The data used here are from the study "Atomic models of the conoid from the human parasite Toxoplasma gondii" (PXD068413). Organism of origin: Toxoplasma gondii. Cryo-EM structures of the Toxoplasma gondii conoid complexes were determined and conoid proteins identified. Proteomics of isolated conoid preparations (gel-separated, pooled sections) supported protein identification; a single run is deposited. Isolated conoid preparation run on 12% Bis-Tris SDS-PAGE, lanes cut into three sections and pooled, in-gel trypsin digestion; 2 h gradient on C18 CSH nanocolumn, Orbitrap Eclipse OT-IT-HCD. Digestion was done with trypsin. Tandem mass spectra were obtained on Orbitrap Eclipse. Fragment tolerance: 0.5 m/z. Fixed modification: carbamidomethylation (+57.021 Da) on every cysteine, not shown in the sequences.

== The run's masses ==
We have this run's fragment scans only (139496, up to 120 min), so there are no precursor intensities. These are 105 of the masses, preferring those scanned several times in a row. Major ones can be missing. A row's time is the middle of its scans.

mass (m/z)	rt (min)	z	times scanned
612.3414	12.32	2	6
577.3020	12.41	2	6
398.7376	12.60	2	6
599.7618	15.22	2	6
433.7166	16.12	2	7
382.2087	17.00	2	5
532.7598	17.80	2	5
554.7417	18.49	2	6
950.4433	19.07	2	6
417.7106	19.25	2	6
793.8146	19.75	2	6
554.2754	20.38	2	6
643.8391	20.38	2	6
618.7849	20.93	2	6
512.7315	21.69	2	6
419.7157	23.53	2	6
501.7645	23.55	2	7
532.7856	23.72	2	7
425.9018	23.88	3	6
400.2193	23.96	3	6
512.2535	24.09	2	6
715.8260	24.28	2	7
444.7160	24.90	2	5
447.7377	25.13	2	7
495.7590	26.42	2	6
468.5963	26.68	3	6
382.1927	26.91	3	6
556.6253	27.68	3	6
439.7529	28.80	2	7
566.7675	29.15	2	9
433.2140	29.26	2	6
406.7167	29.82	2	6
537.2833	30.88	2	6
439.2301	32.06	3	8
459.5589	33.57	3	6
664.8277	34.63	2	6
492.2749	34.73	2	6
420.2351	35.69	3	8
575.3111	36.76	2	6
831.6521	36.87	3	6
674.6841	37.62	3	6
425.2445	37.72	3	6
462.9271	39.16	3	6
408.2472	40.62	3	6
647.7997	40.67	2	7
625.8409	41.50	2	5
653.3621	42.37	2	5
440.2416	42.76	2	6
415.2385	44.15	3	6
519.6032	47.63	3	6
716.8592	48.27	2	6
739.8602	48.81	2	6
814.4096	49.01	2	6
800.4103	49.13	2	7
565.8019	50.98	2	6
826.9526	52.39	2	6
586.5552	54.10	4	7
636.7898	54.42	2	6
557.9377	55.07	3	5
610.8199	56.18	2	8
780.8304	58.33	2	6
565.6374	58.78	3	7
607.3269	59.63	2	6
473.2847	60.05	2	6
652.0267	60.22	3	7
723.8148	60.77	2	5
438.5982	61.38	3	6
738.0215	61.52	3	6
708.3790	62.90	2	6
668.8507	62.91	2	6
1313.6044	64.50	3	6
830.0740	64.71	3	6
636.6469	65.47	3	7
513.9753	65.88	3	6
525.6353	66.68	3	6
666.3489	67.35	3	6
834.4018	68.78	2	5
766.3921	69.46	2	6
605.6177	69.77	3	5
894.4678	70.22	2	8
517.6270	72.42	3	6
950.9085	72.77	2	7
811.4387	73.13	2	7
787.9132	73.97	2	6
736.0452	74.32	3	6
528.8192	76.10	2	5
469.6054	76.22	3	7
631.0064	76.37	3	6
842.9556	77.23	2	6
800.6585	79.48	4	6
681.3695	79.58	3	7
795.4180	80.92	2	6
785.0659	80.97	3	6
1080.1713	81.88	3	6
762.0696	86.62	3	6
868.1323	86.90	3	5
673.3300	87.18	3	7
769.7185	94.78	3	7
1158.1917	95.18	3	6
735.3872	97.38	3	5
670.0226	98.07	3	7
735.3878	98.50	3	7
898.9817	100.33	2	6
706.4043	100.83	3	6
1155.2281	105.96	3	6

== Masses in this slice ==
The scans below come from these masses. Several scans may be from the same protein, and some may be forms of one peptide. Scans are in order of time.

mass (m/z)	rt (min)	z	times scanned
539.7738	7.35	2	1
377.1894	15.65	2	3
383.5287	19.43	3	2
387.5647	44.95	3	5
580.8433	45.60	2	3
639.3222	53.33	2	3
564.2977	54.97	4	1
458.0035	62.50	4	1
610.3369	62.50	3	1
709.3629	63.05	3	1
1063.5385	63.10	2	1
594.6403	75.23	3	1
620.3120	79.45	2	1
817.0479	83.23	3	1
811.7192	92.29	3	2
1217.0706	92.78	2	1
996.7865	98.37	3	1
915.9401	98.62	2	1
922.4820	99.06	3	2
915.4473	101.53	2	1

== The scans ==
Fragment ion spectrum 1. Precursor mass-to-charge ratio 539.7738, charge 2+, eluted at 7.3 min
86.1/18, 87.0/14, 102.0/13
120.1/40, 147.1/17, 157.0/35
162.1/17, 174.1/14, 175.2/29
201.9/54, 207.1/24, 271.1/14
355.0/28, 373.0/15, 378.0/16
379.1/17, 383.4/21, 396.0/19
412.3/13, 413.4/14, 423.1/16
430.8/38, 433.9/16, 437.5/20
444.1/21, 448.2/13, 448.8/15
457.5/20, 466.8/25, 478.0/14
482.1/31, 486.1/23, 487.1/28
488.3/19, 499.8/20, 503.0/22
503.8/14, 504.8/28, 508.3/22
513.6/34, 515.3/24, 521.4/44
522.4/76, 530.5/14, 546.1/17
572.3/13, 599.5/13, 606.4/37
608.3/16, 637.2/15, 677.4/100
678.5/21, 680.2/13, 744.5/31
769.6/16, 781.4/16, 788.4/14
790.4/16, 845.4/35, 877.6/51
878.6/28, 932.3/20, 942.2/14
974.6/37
Labelled peaks:
677.4 y6
877.6 y8
606.4 y5
878.6 y8 isotope
678.5 y6 isotope
396.0 y7 2+
86.1 immonium L/I
147.1 y1
790.4 y7
271.1 b3-H2O
174.1 a2
Top candidate: NSSLATQTEK
Certainty: confident, 99%
Source protein: SAC1 phosphoinositide phosphatase, putative (TGME49_316230, S8EX57)

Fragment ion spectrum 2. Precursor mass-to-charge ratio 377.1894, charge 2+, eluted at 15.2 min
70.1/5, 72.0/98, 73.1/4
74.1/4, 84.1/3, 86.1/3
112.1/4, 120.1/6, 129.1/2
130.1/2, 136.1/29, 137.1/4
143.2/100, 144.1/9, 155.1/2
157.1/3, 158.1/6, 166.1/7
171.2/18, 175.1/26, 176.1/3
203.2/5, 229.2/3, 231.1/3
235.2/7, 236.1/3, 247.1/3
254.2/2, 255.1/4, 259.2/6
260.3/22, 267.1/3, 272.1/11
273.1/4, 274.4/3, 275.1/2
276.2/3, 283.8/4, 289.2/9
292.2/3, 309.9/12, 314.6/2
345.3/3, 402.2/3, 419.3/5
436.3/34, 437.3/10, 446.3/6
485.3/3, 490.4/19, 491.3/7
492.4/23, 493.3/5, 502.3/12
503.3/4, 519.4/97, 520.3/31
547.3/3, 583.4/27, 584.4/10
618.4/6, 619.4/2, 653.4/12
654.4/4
Labelled peaks: none made
Top candidate: unassigned

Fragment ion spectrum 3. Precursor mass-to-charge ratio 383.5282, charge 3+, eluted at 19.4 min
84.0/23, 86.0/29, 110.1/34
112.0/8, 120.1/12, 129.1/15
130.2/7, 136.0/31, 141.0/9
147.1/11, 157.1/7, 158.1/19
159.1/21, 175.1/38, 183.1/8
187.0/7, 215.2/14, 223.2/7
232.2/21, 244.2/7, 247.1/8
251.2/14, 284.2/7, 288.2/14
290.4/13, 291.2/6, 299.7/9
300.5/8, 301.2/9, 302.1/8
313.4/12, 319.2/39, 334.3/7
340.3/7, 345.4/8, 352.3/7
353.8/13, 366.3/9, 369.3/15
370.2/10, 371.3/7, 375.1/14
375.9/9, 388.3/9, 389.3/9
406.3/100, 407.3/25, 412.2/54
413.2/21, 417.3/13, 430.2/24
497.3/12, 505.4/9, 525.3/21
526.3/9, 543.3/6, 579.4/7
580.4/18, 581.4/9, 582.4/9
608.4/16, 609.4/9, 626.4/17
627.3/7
Labelled peaks:
406.3 y4
412.2 b3-H2O
319.2 y3
175.1 y1
110.1 immonium H
136.0 immonium Y
86.0 immonium L/I
407.3 y4 isotope
430.2 b3
232.2 y2
525.3 b4-H2O
413.2 b3-H2O isotope
158.1 y1-NH3
626.4 b5-H2O
215.2 y2-NH3
526.3 b4-H2O isotope
301.2 y3-H2O
505.4 y5
157.1 y1-H2O
244.2 y5-H2O 2+
627.3 b5-H2O isotope
543.3 b4
Top candidate: EYHLTVSSGR
Certainty: confident, 99%
Source protein: Nucleosome assembly protein (Nap) protein (TGME49_244110, A0A125YU98)

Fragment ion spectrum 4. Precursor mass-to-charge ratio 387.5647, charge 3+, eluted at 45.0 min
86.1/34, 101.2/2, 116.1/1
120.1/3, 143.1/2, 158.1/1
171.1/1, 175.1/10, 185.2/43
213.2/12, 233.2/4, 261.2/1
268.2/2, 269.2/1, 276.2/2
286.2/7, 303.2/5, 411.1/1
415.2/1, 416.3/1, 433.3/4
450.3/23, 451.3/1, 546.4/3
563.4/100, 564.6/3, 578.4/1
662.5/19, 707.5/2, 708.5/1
Labelled peaks:
86.1 immonium L/I
450.3 y3
175.1 y1
286.2 y2-NH3
303.2 y2
433.3 y3-NH3
120.1 immonium F
451.3 y3 isotope
Top candidate: VAGLLEQFKR
Certainty: confident, 99%
Source protein: Uncharacterized protein (TGRH88_064090, A0A7J6JWB3)

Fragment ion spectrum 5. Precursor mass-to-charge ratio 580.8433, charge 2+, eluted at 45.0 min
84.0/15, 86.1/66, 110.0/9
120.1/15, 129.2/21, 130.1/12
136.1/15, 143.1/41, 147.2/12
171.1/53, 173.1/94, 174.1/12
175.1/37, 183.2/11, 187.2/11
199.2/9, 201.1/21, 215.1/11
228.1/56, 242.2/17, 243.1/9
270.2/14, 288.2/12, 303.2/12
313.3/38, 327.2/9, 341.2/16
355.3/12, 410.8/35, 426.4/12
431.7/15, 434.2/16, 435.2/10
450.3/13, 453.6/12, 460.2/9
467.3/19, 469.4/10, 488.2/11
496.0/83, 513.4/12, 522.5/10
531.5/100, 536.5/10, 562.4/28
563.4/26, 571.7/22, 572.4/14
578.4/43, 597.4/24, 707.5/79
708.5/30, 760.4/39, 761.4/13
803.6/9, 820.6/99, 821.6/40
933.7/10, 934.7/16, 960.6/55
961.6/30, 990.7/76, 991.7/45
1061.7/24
Same neutral mass as scan 4, at another charge and at about the same time. The peaks in common include that scan's y1, y2 and y3.
Labelled peaks:
531.5 y9 2+
820.6 y6
496.0 y8 2+
707.5 y5
990.7 y8
86.1 immonium L/I
228.1 b3
171.1 b2
991.7 y8 isotope
578.4 y4
143.1 a2
821.6 y6 isotope
313.3 a4
175.1 y1
410.8 y6 2+
708.5 y5 isotope
1061.7 y9
467.3 y7 2+
341.2 b4
120.1 immonium F
450.3 y3
303.2 y2
933.7 y7
Top candidate: VAGLLEQFKR
Certainty: confident, 99%
Source protein: Uncharacterized protein (TGRH88_064090, A0A7J6JWB3)

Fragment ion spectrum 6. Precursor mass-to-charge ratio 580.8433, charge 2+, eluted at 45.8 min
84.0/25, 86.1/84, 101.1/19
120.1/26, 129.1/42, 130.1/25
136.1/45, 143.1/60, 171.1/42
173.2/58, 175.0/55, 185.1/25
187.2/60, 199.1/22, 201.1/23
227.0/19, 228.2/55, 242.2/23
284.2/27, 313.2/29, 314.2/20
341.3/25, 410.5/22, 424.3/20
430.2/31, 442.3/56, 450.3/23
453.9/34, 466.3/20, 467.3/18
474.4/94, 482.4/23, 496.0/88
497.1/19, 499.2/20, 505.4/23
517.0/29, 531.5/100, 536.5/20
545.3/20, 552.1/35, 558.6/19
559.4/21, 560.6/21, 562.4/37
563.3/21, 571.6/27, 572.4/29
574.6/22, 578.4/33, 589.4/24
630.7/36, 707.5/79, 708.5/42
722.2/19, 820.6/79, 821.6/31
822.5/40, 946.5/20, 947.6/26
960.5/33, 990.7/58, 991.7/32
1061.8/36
The same precursor as scan 5. The peaks in common include scan 5's y3, y4, y5, y6, y8, y8 2+, y9 and y9 2+.
Labelled peaks:
531.5 y9 2+
496.0 y8 2+
86.1 immonium L/I
707.5 y5
820.6 y6
143.1 a2
990.7 y8
228.2 b3
175.0 y1
171.1 b2
708.5 y5 isotope
1061.8 y9
578.4 y4
991.7 y8 isotope
821.6 y6 isotope
313.2 a4
120.1 immonium F
341.3 b4
450.3 y3
Top candidate: VAGLLEQFKR
Certainty: confident, 99%
Source protein: Uncharacterized protein (TGRH88_064090, A0A7J6JWB3)

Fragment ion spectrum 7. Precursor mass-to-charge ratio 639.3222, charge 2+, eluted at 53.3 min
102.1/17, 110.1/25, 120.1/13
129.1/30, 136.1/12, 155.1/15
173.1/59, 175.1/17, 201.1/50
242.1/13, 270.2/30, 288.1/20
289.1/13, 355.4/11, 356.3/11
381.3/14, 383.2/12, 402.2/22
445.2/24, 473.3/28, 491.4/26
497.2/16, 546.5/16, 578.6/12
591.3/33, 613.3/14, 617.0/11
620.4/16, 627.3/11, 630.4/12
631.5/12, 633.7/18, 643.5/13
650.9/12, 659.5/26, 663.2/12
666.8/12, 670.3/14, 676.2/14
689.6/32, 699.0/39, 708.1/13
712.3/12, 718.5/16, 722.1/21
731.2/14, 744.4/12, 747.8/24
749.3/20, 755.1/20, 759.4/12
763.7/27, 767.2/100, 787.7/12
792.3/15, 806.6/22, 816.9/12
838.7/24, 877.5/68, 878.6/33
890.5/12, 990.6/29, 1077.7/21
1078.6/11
Labelled peaks: none made
Top candidate: none found

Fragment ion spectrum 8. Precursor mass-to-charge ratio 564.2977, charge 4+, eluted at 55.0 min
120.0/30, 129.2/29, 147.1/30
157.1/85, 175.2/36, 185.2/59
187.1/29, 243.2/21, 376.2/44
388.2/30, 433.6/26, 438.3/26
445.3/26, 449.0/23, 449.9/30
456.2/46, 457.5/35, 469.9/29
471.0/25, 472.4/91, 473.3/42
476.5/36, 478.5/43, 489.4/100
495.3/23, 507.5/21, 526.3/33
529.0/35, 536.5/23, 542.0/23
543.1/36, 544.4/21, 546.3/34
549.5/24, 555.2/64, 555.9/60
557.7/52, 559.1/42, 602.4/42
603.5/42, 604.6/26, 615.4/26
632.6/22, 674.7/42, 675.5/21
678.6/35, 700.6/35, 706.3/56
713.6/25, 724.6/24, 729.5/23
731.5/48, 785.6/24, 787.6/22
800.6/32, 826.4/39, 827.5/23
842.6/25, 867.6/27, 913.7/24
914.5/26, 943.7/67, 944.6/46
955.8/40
Labelled peaks:
489.4 y4
157.1 y1-H2O
706.3 b15 2+
731.5 y6
376.2 y3
478.5 b10 2+
602.4 y5
955.8 y19 2+
175.2 y1
867.6 b9-NH3
445.3 a4
Top candidate: KSEKDGAPAAPGVSDIELISNR
Certainty: confident, 99%
Source protein: Nucleosome assembly protein (Nap) protein (TGME49_244110, A0A125YU98)

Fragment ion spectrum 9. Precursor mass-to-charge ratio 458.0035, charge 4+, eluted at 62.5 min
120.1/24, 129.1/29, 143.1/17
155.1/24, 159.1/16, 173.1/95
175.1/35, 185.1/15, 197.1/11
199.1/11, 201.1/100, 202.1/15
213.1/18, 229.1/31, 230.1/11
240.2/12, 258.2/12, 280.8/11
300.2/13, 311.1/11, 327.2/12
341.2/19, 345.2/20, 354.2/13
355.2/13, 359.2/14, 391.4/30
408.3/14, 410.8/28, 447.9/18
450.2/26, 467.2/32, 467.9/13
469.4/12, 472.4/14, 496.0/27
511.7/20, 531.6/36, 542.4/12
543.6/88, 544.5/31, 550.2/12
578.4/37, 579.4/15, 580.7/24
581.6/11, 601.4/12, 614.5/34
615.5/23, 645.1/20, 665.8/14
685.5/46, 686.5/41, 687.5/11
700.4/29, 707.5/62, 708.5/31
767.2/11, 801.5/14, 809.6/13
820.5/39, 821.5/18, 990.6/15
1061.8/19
Compared with scan 5, this peptide measures about 668.31 Da heavier. The peaks in common include scan 5's y4, y5, y6, y6 2+, y8, y8 2+, y9 and y9 2+.
Labelled peaks:
201.1 b2
173.1 a2
707.5 y5
820.5 y6
578.4 y4
531.6 y9 2+
175.1 y1
708.5 y5 isotope
410.8 y6 2+
496.0 y8 2+
450.2 y3
120.1 immonium F
511.7 y13 3+
645.1 y11 2+
1061.8 y9
821.5 y6 isotope
579.4 y4 isotope
990.6 y8
354.2 y5 2+
Top candidate: AEPDQKVAGLLEQFKR
Certainty: confident, 99%
Source protein: Uncharacterized protein (TGRH88_064090, A0A7J6JWB3)

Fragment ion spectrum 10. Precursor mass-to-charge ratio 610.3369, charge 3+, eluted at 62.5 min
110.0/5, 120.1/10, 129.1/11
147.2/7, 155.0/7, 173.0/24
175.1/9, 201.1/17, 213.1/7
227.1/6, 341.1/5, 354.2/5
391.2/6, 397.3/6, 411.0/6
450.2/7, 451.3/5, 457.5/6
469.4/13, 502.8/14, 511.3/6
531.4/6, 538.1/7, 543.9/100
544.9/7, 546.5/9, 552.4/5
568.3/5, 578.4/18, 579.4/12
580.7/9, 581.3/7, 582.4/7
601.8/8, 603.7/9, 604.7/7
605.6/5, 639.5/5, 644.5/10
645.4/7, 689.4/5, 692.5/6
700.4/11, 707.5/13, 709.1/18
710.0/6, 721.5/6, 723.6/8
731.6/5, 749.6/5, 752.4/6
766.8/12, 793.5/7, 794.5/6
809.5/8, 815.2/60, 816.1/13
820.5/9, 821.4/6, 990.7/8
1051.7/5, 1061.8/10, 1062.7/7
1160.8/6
The same neutral mass as scan 9, in a different charge state and at about the same time. Shared peaks include that scan's y1, y3, y4, y5, y6, y8, y9 and y9 2+.
Labelled peaks:
543.9 y14 3+
815.2 y14 2+
173.0 a2
578.4 y4
709.1 y12 2+
201.1 b2
707.5 y5
766.8 y13 2+
120.1 immonium F
1061.8 y9
175.1 y1
820.5 y6
990.7 y8
1062.7 y9 isotope
450.2 y3
531.4 y9 2+
1160.8 y10
689.4 y5-H2O
Top candidate: AEPDQKVAGLLEQFKR
Certainty: confident, 99%
Source protein: Uncharacterized protein (TGRH88_064090, A0A7J6JWB3)

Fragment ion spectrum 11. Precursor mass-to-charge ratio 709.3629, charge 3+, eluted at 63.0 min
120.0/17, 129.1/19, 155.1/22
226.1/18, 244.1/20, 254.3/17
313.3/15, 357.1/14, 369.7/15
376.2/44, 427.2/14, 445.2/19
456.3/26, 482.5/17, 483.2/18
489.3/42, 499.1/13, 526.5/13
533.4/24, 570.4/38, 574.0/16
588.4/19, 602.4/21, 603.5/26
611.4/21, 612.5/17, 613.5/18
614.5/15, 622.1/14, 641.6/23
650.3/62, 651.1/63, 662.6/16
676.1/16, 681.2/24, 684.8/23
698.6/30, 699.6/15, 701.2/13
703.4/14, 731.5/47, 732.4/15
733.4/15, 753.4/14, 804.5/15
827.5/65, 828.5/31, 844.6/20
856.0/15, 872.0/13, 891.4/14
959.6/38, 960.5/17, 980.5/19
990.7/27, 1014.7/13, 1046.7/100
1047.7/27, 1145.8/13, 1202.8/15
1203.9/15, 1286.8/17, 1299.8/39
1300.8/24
Compared with scan 8, the neutral mass is about 128.09 Da lighter. The peaks in common include that scan's y3, y4, y5 and y6. Moved by the same mass, divided by the ion's charge: that scan's y19 2+ to 891.4 (y18 2+ here).
Labelled peaks:
1046.7 y9
827.5 b9
650.3 y12 2+
731.5 y6
376.2 y3
489.3 y4
1299.8 y12
959.6 y8
570.4 b6-H2O
828.5 b9 isotope
698.6 b15 2+
1047.7 y9 isotope
1300.8 y12 isotope
641.6 y12-H2O 2+ or b14 2+
602.4 y5
844.6 y7
588.4 b6
960.5 y8 isotope
482.5 b11-H2O 2+
1202.8 y11
732.4 y6 isotope
703.4 precursor-H2O 3+
891.4 y18 2+
1145.8 y10
Top candidate: SEKDGAPAAPGVSDIELISNR
Certainty: confident, 99%
Source protein: Nucleosome assembly protein (Nap) protein (TGME49_244110, A0A125YU98)

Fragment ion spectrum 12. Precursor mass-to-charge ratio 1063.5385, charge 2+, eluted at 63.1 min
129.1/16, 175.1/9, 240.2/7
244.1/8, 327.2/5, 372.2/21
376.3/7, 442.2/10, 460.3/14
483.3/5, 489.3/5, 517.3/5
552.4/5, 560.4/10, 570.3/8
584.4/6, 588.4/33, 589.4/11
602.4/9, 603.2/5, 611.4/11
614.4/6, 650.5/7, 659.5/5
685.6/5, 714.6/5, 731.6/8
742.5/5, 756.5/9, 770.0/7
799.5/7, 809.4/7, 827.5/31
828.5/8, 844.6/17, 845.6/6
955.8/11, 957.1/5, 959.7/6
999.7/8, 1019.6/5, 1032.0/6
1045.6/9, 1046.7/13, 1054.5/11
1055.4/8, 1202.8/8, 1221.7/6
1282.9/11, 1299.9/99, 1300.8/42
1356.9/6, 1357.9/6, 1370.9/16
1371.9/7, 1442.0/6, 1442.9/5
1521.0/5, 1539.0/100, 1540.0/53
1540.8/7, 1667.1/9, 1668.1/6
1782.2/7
The same neutral mass as scan 11, in a different charge state and at about the same time. The peaks in common include that scan's y3, y6, y7, y8, y9, y11, y12 and y12 2+.
Labelled peaks:
1539.0 y15
1299.9 y12
1540.0 y15 isotope
1300.8 y12 isotope
588.4 b6
827.5 b9
844.6 y7
1370.9 y13
460.3 b4
1046.7 y9
1054.5 precursor-H2O 2+
955.8 y19 2+
1282.9 y12-NH3 or b14
589.4 b6 isotope
560.4 a6
442.2 b4-H2O
756.5 b8
175.1 y1
1667.1 y17
570.3 b6-H2O
828.5 b9 isotope
1202.8 y11
731.6 y6
650.5 y12 2+
376.3 y3
1371.9 y13 isotope
770.0 y15 2+
809.4 b9-H2O
799.5 a9
845.6 y7 isotope
959.7 y8
1668.1 y17 isotope
1442.0 y14
517.3 b5
685.6 b7
1442.9 y14 isotope
1521.0 y15-H2O
714.6 y6-NH3
327.2 b3-H2O
Top candidate: SEKDGAPAAPGVSDIELISNR
Certainty: confident, 99%
Source protein: Nucleosome assembly protein (Nap) protein (TGME49_244110, A0A125YU98)

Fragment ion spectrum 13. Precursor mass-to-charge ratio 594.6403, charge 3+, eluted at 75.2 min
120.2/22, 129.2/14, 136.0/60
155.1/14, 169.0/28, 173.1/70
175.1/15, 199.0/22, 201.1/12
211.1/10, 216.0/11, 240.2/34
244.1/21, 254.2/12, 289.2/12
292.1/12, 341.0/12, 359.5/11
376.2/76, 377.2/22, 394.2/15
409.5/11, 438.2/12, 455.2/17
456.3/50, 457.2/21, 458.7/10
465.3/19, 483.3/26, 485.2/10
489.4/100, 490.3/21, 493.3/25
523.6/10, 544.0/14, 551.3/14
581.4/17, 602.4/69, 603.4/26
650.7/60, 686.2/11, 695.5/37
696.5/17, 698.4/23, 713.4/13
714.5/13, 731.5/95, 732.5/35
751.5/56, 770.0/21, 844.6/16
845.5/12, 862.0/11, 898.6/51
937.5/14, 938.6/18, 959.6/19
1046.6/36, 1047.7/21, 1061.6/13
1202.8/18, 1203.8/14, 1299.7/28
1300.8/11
Relative to scan 12, the neutral mass is about 344.16 Da lighter. Shared peaks include scan 12's y6, y7, y8, y9, y11, y12, y12 2+ and y15 2+. Shifted by that mass: scan 12's b5 to 173.1 (b2 here), b6 to 244.1 (b3 here), b9 to 483.3 (b6 here).
Labelled peaks:
489.4 y4
731.5 y6
376.2 y3
173.1 b2
602.4 y5
650.7 y12 2+
1046.6 y9
732.5 y6 isotope
1299.7 y12
603.4 y5 isotope
483.3 b6
377.2 y3 isotope
244.1 b3
1047.7 y9 isotope
490.3 y4 isotope
770.0 y15 2+
465.3 b6-H2O
959.6 y8
1202.8 y11
938.6 b11
844.6 y7
394.2 b5-H2O
175.1 y1
1203.8 y11 isotope
155.1 b2-H2O
713.4 y6-H2O
289.2 y2
1300.8 y12 isotope
686.2 y13 2+
Top candidate: DGAPAAPGVSDIELISNR
Certainty: confident, 99%
Source protein: Nucleosome assembly protein (Nap) protein (TGME49_244110, A0A125YU98)

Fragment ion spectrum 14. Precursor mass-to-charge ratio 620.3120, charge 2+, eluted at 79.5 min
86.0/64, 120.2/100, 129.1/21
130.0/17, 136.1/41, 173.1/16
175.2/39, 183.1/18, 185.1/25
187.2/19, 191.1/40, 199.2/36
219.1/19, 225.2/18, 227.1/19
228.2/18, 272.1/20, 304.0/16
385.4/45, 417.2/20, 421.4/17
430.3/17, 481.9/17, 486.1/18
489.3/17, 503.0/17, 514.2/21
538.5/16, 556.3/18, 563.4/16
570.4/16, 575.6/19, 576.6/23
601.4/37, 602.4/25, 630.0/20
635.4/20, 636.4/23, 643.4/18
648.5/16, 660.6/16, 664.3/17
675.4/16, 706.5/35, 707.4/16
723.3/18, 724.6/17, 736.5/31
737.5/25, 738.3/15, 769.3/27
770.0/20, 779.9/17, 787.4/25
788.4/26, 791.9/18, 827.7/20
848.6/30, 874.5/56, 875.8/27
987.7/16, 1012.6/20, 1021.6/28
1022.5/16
Labelled peaks:
120.2 immonium F
86.0 immonium L/I
874.5 y7
385.4 y3
191.1 a2
175.2 y1
601.4 y5
1021.6 y8
787.4 y6
219.1 b2
1022.5 y8 isotope
Top candidate: AFFSWSEPLR
Certainty: confident, 99%
Source protein: SAC1 phosphoinositide phosphatase, putative (TGME49_316230, S8EX57)

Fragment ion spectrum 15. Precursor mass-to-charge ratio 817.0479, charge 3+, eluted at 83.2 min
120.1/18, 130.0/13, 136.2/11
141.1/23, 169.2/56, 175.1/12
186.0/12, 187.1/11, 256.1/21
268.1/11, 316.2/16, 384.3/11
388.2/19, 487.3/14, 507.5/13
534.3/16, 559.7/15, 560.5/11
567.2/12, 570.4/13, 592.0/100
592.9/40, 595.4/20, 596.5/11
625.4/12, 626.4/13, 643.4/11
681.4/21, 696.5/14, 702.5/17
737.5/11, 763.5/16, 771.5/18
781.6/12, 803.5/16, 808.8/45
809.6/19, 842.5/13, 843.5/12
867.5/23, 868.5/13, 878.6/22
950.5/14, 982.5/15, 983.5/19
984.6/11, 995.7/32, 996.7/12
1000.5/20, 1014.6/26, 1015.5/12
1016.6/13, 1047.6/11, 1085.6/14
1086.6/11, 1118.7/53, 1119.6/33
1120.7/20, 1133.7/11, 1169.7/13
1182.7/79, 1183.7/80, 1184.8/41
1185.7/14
Labelled peaks:
592.0 y9 2+
1182.7 y9
1014.6 y7
867.5 y6
256.1 b3-H2O
681.4 y5
1000.5 b11
388.2 b4
771.5 b8
120.1 immonium F
534.3 y4
982.5 b11-H2O
1085.6 y8
868.5 y6 isotope
842.5 b9
625.4 b7-H2O or b14-H2O 2+
175.1 a2
643.4 b7
1086.6 y8 isotope
Top candidate: DSANPSAQAGTPAVPAFWM(+15.99)NCLK
Certainty: confident, 99%
Source protein: Nucleosome assembly protein (Nap) protein (TGME49_244110, A0A125YU98)

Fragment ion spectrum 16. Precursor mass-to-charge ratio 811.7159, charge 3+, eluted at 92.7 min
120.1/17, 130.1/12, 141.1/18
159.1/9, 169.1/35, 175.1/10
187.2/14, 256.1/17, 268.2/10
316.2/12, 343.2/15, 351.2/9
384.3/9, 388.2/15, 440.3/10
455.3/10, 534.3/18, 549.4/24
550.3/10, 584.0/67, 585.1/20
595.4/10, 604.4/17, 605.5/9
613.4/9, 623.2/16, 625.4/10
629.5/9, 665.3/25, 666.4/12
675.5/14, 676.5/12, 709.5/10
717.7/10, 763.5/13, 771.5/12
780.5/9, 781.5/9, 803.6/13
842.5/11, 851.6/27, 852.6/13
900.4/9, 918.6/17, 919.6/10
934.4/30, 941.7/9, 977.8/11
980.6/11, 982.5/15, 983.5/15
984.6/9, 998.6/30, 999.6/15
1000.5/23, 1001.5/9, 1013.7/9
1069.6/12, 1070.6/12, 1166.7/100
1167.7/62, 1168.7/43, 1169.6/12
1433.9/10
Against scan 15, this peptide measures about 16.00 Da lighter. Shared peaks include scan 15's b4, b8, b9, b11 and y4. Moved by the same mass: that scan's y5 to 665.3, y6 to 851.6, y7 to 998.6, y8 to 1069.6, y9 to 1166.7.
Labelled peaks:
1166.7 y9
584.0 y9 2+
1167.7 y9 isotope
998.6 y7
851.6 y6
665.3 y5
549.4 b12 2+
1000.5 b11
534.3 y4
120.1 immonium F
982.5 b11-H2O
388.2 b4
999.6 y7 isotope
852.6 y6 isotope
1069.6 y8
771.5 b8
666.4 y5 isotope
980.6 y7-H2O
842.5 b9
717.7 y12 2+
625.4 b7-H2O or b14-H2O 2+
1433.9 y12
175.1 a2
1001.5 b11 isotope
941.7 b19-H2O 2+
159.1 immonium W
Top candidate: DSANPSAQAGTPAVPAFWMNCLK
Certainty: confident, 99%
Source protein: Nucleosome assembly protein (Nap) protein (TGME49_244110, A0A125YU98)

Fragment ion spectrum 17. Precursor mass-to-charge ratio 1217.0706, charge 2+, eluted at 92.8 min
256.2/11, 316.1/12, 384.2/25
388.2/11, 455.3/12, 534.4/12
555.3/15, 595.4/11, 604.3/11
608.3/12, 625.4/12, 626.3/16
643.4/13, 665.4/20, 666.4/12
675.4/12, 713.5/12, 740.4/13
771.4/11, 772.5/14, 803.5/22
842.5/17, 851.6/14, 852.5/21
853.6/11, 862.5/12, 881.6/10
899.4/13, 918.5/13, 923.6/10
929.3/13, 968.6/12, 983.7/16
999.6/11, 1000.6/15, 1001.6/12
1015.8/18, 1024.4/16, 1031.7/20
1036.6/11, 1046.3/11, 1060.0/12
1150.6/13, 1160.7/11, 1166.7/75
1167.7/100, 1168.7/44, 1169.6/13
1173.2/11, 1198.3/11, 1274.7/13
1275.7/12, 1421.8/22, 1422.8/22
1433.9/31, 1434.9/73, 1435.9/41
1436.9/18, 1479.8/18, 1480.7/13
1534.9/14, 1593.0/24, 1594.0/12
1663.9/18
The same neutral mass as scan 16, in a different charge state and at about the same time. The peaks in common include that scan's b8, b9, b11, y4, y5, y6, y9 and y12.
Labelled peaks:
1166.7 y9
1433.9 y12
665.4 y5
842.5 b9
626.3 b7-NH3
555.3 b6-NH3
1000.6 b11
1534.9 y13
851.6 y6
643.4 b7
899.4 b10
1001.6 b11 isotope
625.4 b7-H2O
534.4 y4
256.2 b3-H2O
771.4 b8
388.2 b4
Top candidate: DSANPSAQAGTPAVPAFWMNCLK
Certainty: confident, 99%
Source protein: Nucleosome assembly protein (Nap) protein (TGME49_244110, A0A125YU98)

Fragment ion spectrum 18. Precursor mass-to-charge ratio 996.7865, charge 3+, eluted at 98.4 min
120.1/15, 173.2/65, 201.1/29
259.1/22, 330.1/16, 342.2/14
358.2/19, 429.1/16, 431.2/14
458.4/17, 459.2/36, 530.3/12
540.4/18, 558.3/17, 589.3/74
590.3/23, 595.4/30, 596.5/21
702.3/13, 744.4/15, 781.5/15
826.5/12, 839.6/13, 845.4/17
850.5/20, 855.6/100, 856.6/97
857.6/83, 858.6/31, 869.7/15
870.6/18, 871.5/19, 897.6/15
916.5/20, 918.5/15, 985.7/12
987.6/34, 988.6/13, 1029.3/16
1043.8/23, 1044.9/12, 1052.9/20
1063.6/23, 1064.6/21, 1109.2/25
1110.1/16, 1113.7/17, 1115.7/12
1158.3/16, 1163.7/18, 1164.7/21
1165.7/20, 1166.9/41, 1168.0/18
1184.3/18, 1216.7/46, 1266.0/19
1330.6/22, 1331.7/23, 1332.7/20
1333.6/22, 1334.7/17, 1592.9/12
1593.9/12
Labelled peaks:
589.3 y5
173.2 a2
1166.9 y19 2+
459.2 b4
987.6 y16 2+
201.1 b2
1109.2 y18 2+
590.3 y5 isotope
1331.7 y11
1330.6 y22 2+
259.1 y2-NH3
1332.7 y11 isotope
1266.0 y21 2+
870.6 y14 2+
540.4 b5-H2O
558.3 b5
330.1 b3
744.4 a7
120.1 immonium F
431.2 a4
702.3 y6
530.3 a5
1592.9 y13
1593.9 y13 isotope
Top candidate: TVEEVVDNESFFNFFTDHEIPSEEK
Certainty: confident, 99%
Source protein: Nucleosome assembly protein (Nap) protein (TGME49_244110, A0A125YU98)

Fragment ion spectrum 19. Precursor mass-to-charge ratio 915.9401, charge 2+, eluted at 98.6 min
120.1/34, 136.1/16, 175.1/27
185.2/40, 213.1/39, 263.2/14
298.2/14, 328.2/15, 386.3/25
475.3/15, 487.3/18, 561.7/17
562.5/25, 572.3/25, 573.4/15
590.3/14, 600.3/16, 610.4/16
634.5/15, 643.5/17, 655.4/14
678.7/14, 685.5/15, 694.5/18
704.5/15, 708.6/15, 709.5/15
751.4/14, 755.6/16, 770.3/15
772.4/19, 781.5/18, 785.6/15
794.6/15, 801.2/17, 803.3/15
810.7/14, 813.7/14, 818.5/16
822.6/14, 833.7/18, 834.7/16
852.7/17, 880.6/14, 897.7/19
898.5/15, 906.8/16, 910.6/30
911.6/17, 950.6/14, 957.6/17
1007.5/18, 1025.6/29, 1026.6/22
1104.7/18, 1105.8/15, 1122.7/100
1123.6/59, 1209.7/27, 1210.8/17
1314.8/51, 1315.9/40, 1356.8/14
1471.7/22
Labelled peaks:
1122.7 y9
1123.6 y9 isotope
185.2 a2
213.1 b2
120.1 immonium F
910.6 y7
1025.6 y8
1209.7 y10
175.1 y1
386.3 y3
1026.6 y8 isotope
1471.7 y12
781.5 y6
1007.5 y8-H2O
487.3 y4
911.6 y7 isotope
1210.8 y10 isotope
634.5 y5
475.3 b4
1356.8 y11
Top candidate: LVFDFSPN(+0.98)EFFTPNR
Certainty: probable, 95%
Source protein: Nucleosome assembly protein (Nap) protein (TGME49_244110, A0A125YU98)

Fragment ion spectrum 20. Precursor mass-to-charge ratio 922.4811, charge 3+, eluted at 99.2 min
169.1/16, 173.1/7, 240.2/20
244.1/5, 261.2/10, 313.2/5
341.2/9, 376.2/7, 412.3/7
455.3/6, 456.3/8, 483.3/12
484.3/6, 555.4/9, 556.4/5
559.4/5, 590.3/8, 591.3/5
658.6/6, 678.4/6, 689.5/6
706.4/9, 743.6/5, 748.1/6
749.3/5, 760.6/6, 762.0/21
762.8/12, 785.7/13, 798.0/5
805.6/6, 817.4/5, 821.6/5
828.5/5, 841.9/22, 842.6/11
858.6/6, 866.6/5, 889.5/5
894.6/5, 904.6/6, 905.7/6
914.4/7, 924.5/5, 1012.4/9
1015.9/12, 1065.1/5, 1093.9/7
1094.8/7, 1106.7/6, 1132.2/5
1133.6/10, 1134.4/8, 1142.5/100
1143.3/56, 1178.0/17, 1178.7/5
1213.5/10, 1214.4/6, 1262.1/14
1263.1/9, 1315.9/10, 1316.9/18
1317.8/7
Compared with scan 13, the neutral mass is about 983.52 Da heavier. Recurring here: that scan's b2 and b6. Shifted by that mass, divided by the ion's charge: that scan's y12 2+ to 1142.5 (y21 2+ here), y13 2+ to 1178.0 (y22 2+ here), y15 2+ to 1262.1 (y24 2+ here).
Labelled peaks:
1142.5 y21 2+
841.9 y24 3+
762.0 y21 3+
1316.9 y26-H2O 2+
1178.0 y22 2+
1262.1 y24 2+
785.7 y22 3+
483.3 b6
1015.9 y18 2+
1213.5 y23 2+
261.2 y2
341.2 b4
590.3 y5
412.3 b5
1093.9 y20 2+
376.2 y3
173.1 b2
760.6 y7
805.6 b10-H2O
689.5 y6
889.5 y8
313.2 a4
1065.1 y19 2+
Top candidate: DGAPAAPGVSDIELISNRLEAVTIDNK
Certainty: confident, 99%
Source protein: Nucleosome assembly protein (Nap) protein (TGME49_244110, A0A125YU98)

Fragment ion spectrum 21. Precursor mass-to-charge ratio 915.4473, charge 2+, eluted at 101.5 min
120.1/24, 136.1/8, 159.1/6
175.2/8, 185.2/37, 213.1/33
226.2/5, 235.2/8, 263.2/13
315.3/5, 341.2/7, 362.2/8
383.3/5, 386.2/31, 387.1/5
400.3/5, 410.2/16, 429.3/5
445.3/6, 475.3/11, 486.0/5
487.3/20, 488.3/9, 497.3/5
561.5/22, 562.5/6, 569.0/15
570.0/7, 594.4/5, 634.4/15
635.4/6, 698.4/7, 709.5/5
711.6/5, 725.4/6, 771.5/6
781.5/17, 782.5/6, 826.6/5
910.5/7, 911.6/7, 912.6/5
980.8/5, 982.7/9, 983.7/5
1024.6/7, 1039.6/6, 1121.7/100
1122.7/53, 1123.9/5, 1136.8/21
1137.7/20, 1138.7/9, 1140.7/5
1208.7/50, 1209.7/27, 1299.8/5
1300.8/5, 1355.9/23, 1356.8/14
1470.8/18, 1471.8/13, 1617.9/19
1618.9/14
Compared with scan 19, this peptide measures about 0.99 Da lighter. Shared peaks include that scan's b2, b4, y1, y3, y4, y5, y6 and y7.
Labelled peaks:
1121.7 y9
1122.7 y9 isotope
1208.7 y10
185.2 a2
213.1 b2
386.2 y3
1209.7 y10 isotope
120.1 immonium F
1355.9 y11
561.5 y9 2+
487.3 y4
1617.9 y13
1470.8 y12
781.5 y6
634.4 y5
1356.8 y11 isotope
1618.9 y13 isotope
1471.8 y12 isotope
475.3 b4
488.3 y4 isotope
175.2 y1
910.5 y7
1024.6 y8
782.5 y6 isotope
635.4 y5 isotope
594.4 a5
709.5 b6
387.1 y3 isotope
Top candidate: LVFDFSPNEFFTPNR
Certainty: confident, 99%
Source protein: Nucleosome assembly protein (Nap) protein (TGME49_244110, A0A125YU98)

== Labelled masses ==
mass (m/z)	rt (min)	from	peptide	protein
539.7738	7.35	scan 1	NSSLATQTEK	SAC1 phosphoinositide phosphatase, putative (S8EX57)
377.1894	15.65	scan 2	unknown	-
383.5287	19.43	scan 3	EYHLTVSSGR	Nucleosome assembly protein (Nap) protein (A0A125YU98)
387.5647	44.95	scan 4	VAGLLEQFKR	Uncharacterized protein (A0A7J6JWB3)
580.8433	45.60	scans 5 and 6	VAGLLEQFKR	Uncharacterized protein (A0A7J6JWB3)
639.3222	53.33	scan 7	unknown	-
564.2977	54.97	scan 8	KSEKDGAPAAPGVSDIELISNR	Nucleosome assembly protein (Nap) protein (A0A125YU98)
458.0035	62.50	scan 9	AEPDQKVAGLLEQFKR	Uncharacterized protein (A0A7J6JWB3)
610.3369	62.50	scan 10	AEPDQKVAGLLEQFKR	Uncharacterized protein (A0A7J6JWB3)
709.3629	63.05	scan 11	SEKDGAPAAPGVSDIELISNR	Nucleosome assembly protein (Nap) protein (A0A125YU98)
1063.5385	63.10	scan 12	SEKDGAPAAPGVSDIELISNR	Nucleosome assembly protein (Nap) protein (A0A125YU98)
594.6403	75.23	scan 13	DGAPAAPGVSDIELISNR	Nucleosome assembly protein (Nap) protein (A0A125YU98)
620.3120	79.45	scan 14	AFFSWSEPLR	SAC1 phosphoinositide phosphatase, putative (S8EX57)
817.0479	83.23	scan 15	DSANPSAQAGTPAVPAFWM(+15.99)NCLK	Nucleosome assembly protein (Nap) protein (A0A125YU98)
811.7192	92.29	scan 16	DSANPSAQAGTPAVPAFWMNCLK	Nucleosome assembly protein (Nap) protein (A0A125YU98)
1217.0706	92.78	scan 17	DSANPSAQAGTPAVPAFWMNCLK	Nucleosome assembly protein (Nap) protein (A0A125YU98)
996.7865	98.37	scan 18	TVEEVVDNESFFNFFTDHEIPSEEK	Nucleosome assembly protein (Nap) protein (A0A125YU98)
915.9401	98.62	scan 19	LVFDFSPN(+0.98)EFFTPNR	Nucleosome assembly protein (Nap) protein (A0A125YU98)
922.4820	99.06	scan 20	DGAPAAPGVSDIELISNRLEAVTIDNK	Nucleosome assembly protein (Nap) protein (A0A125YU98)
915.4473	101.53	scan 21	LVFDFSPNEFFTPNR	Nucleosome assembly protein (Nap) protein (A0A125YU98)

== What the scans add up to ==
- Scans 1 and 14: 2 peptides of SAC1 phosphoinositide phosphatase, putative (TGME49_316230, S8EX57). These scans cover residues 302-311 and 604-613 of its 1006 residues.
- Scans 3, 8, 11, 12, 13, 15, 16, 17, 18, 19, 20 and 21: 8 peptides of Nucleosome assembly protein (Nap) protein (TGME49_244110, A0A125YU98). These scans cover residues 72-102, 168-190, 247-261, 265-274 and 314-338 of its 433 residues.
- Scans 4, 5, 6, 9 and 10: 2 peptides of Uncharacterized protein (TGRH88_064090, A0A7J6JWB3). These scans cover residues 1171-1186 of its 1193 residues.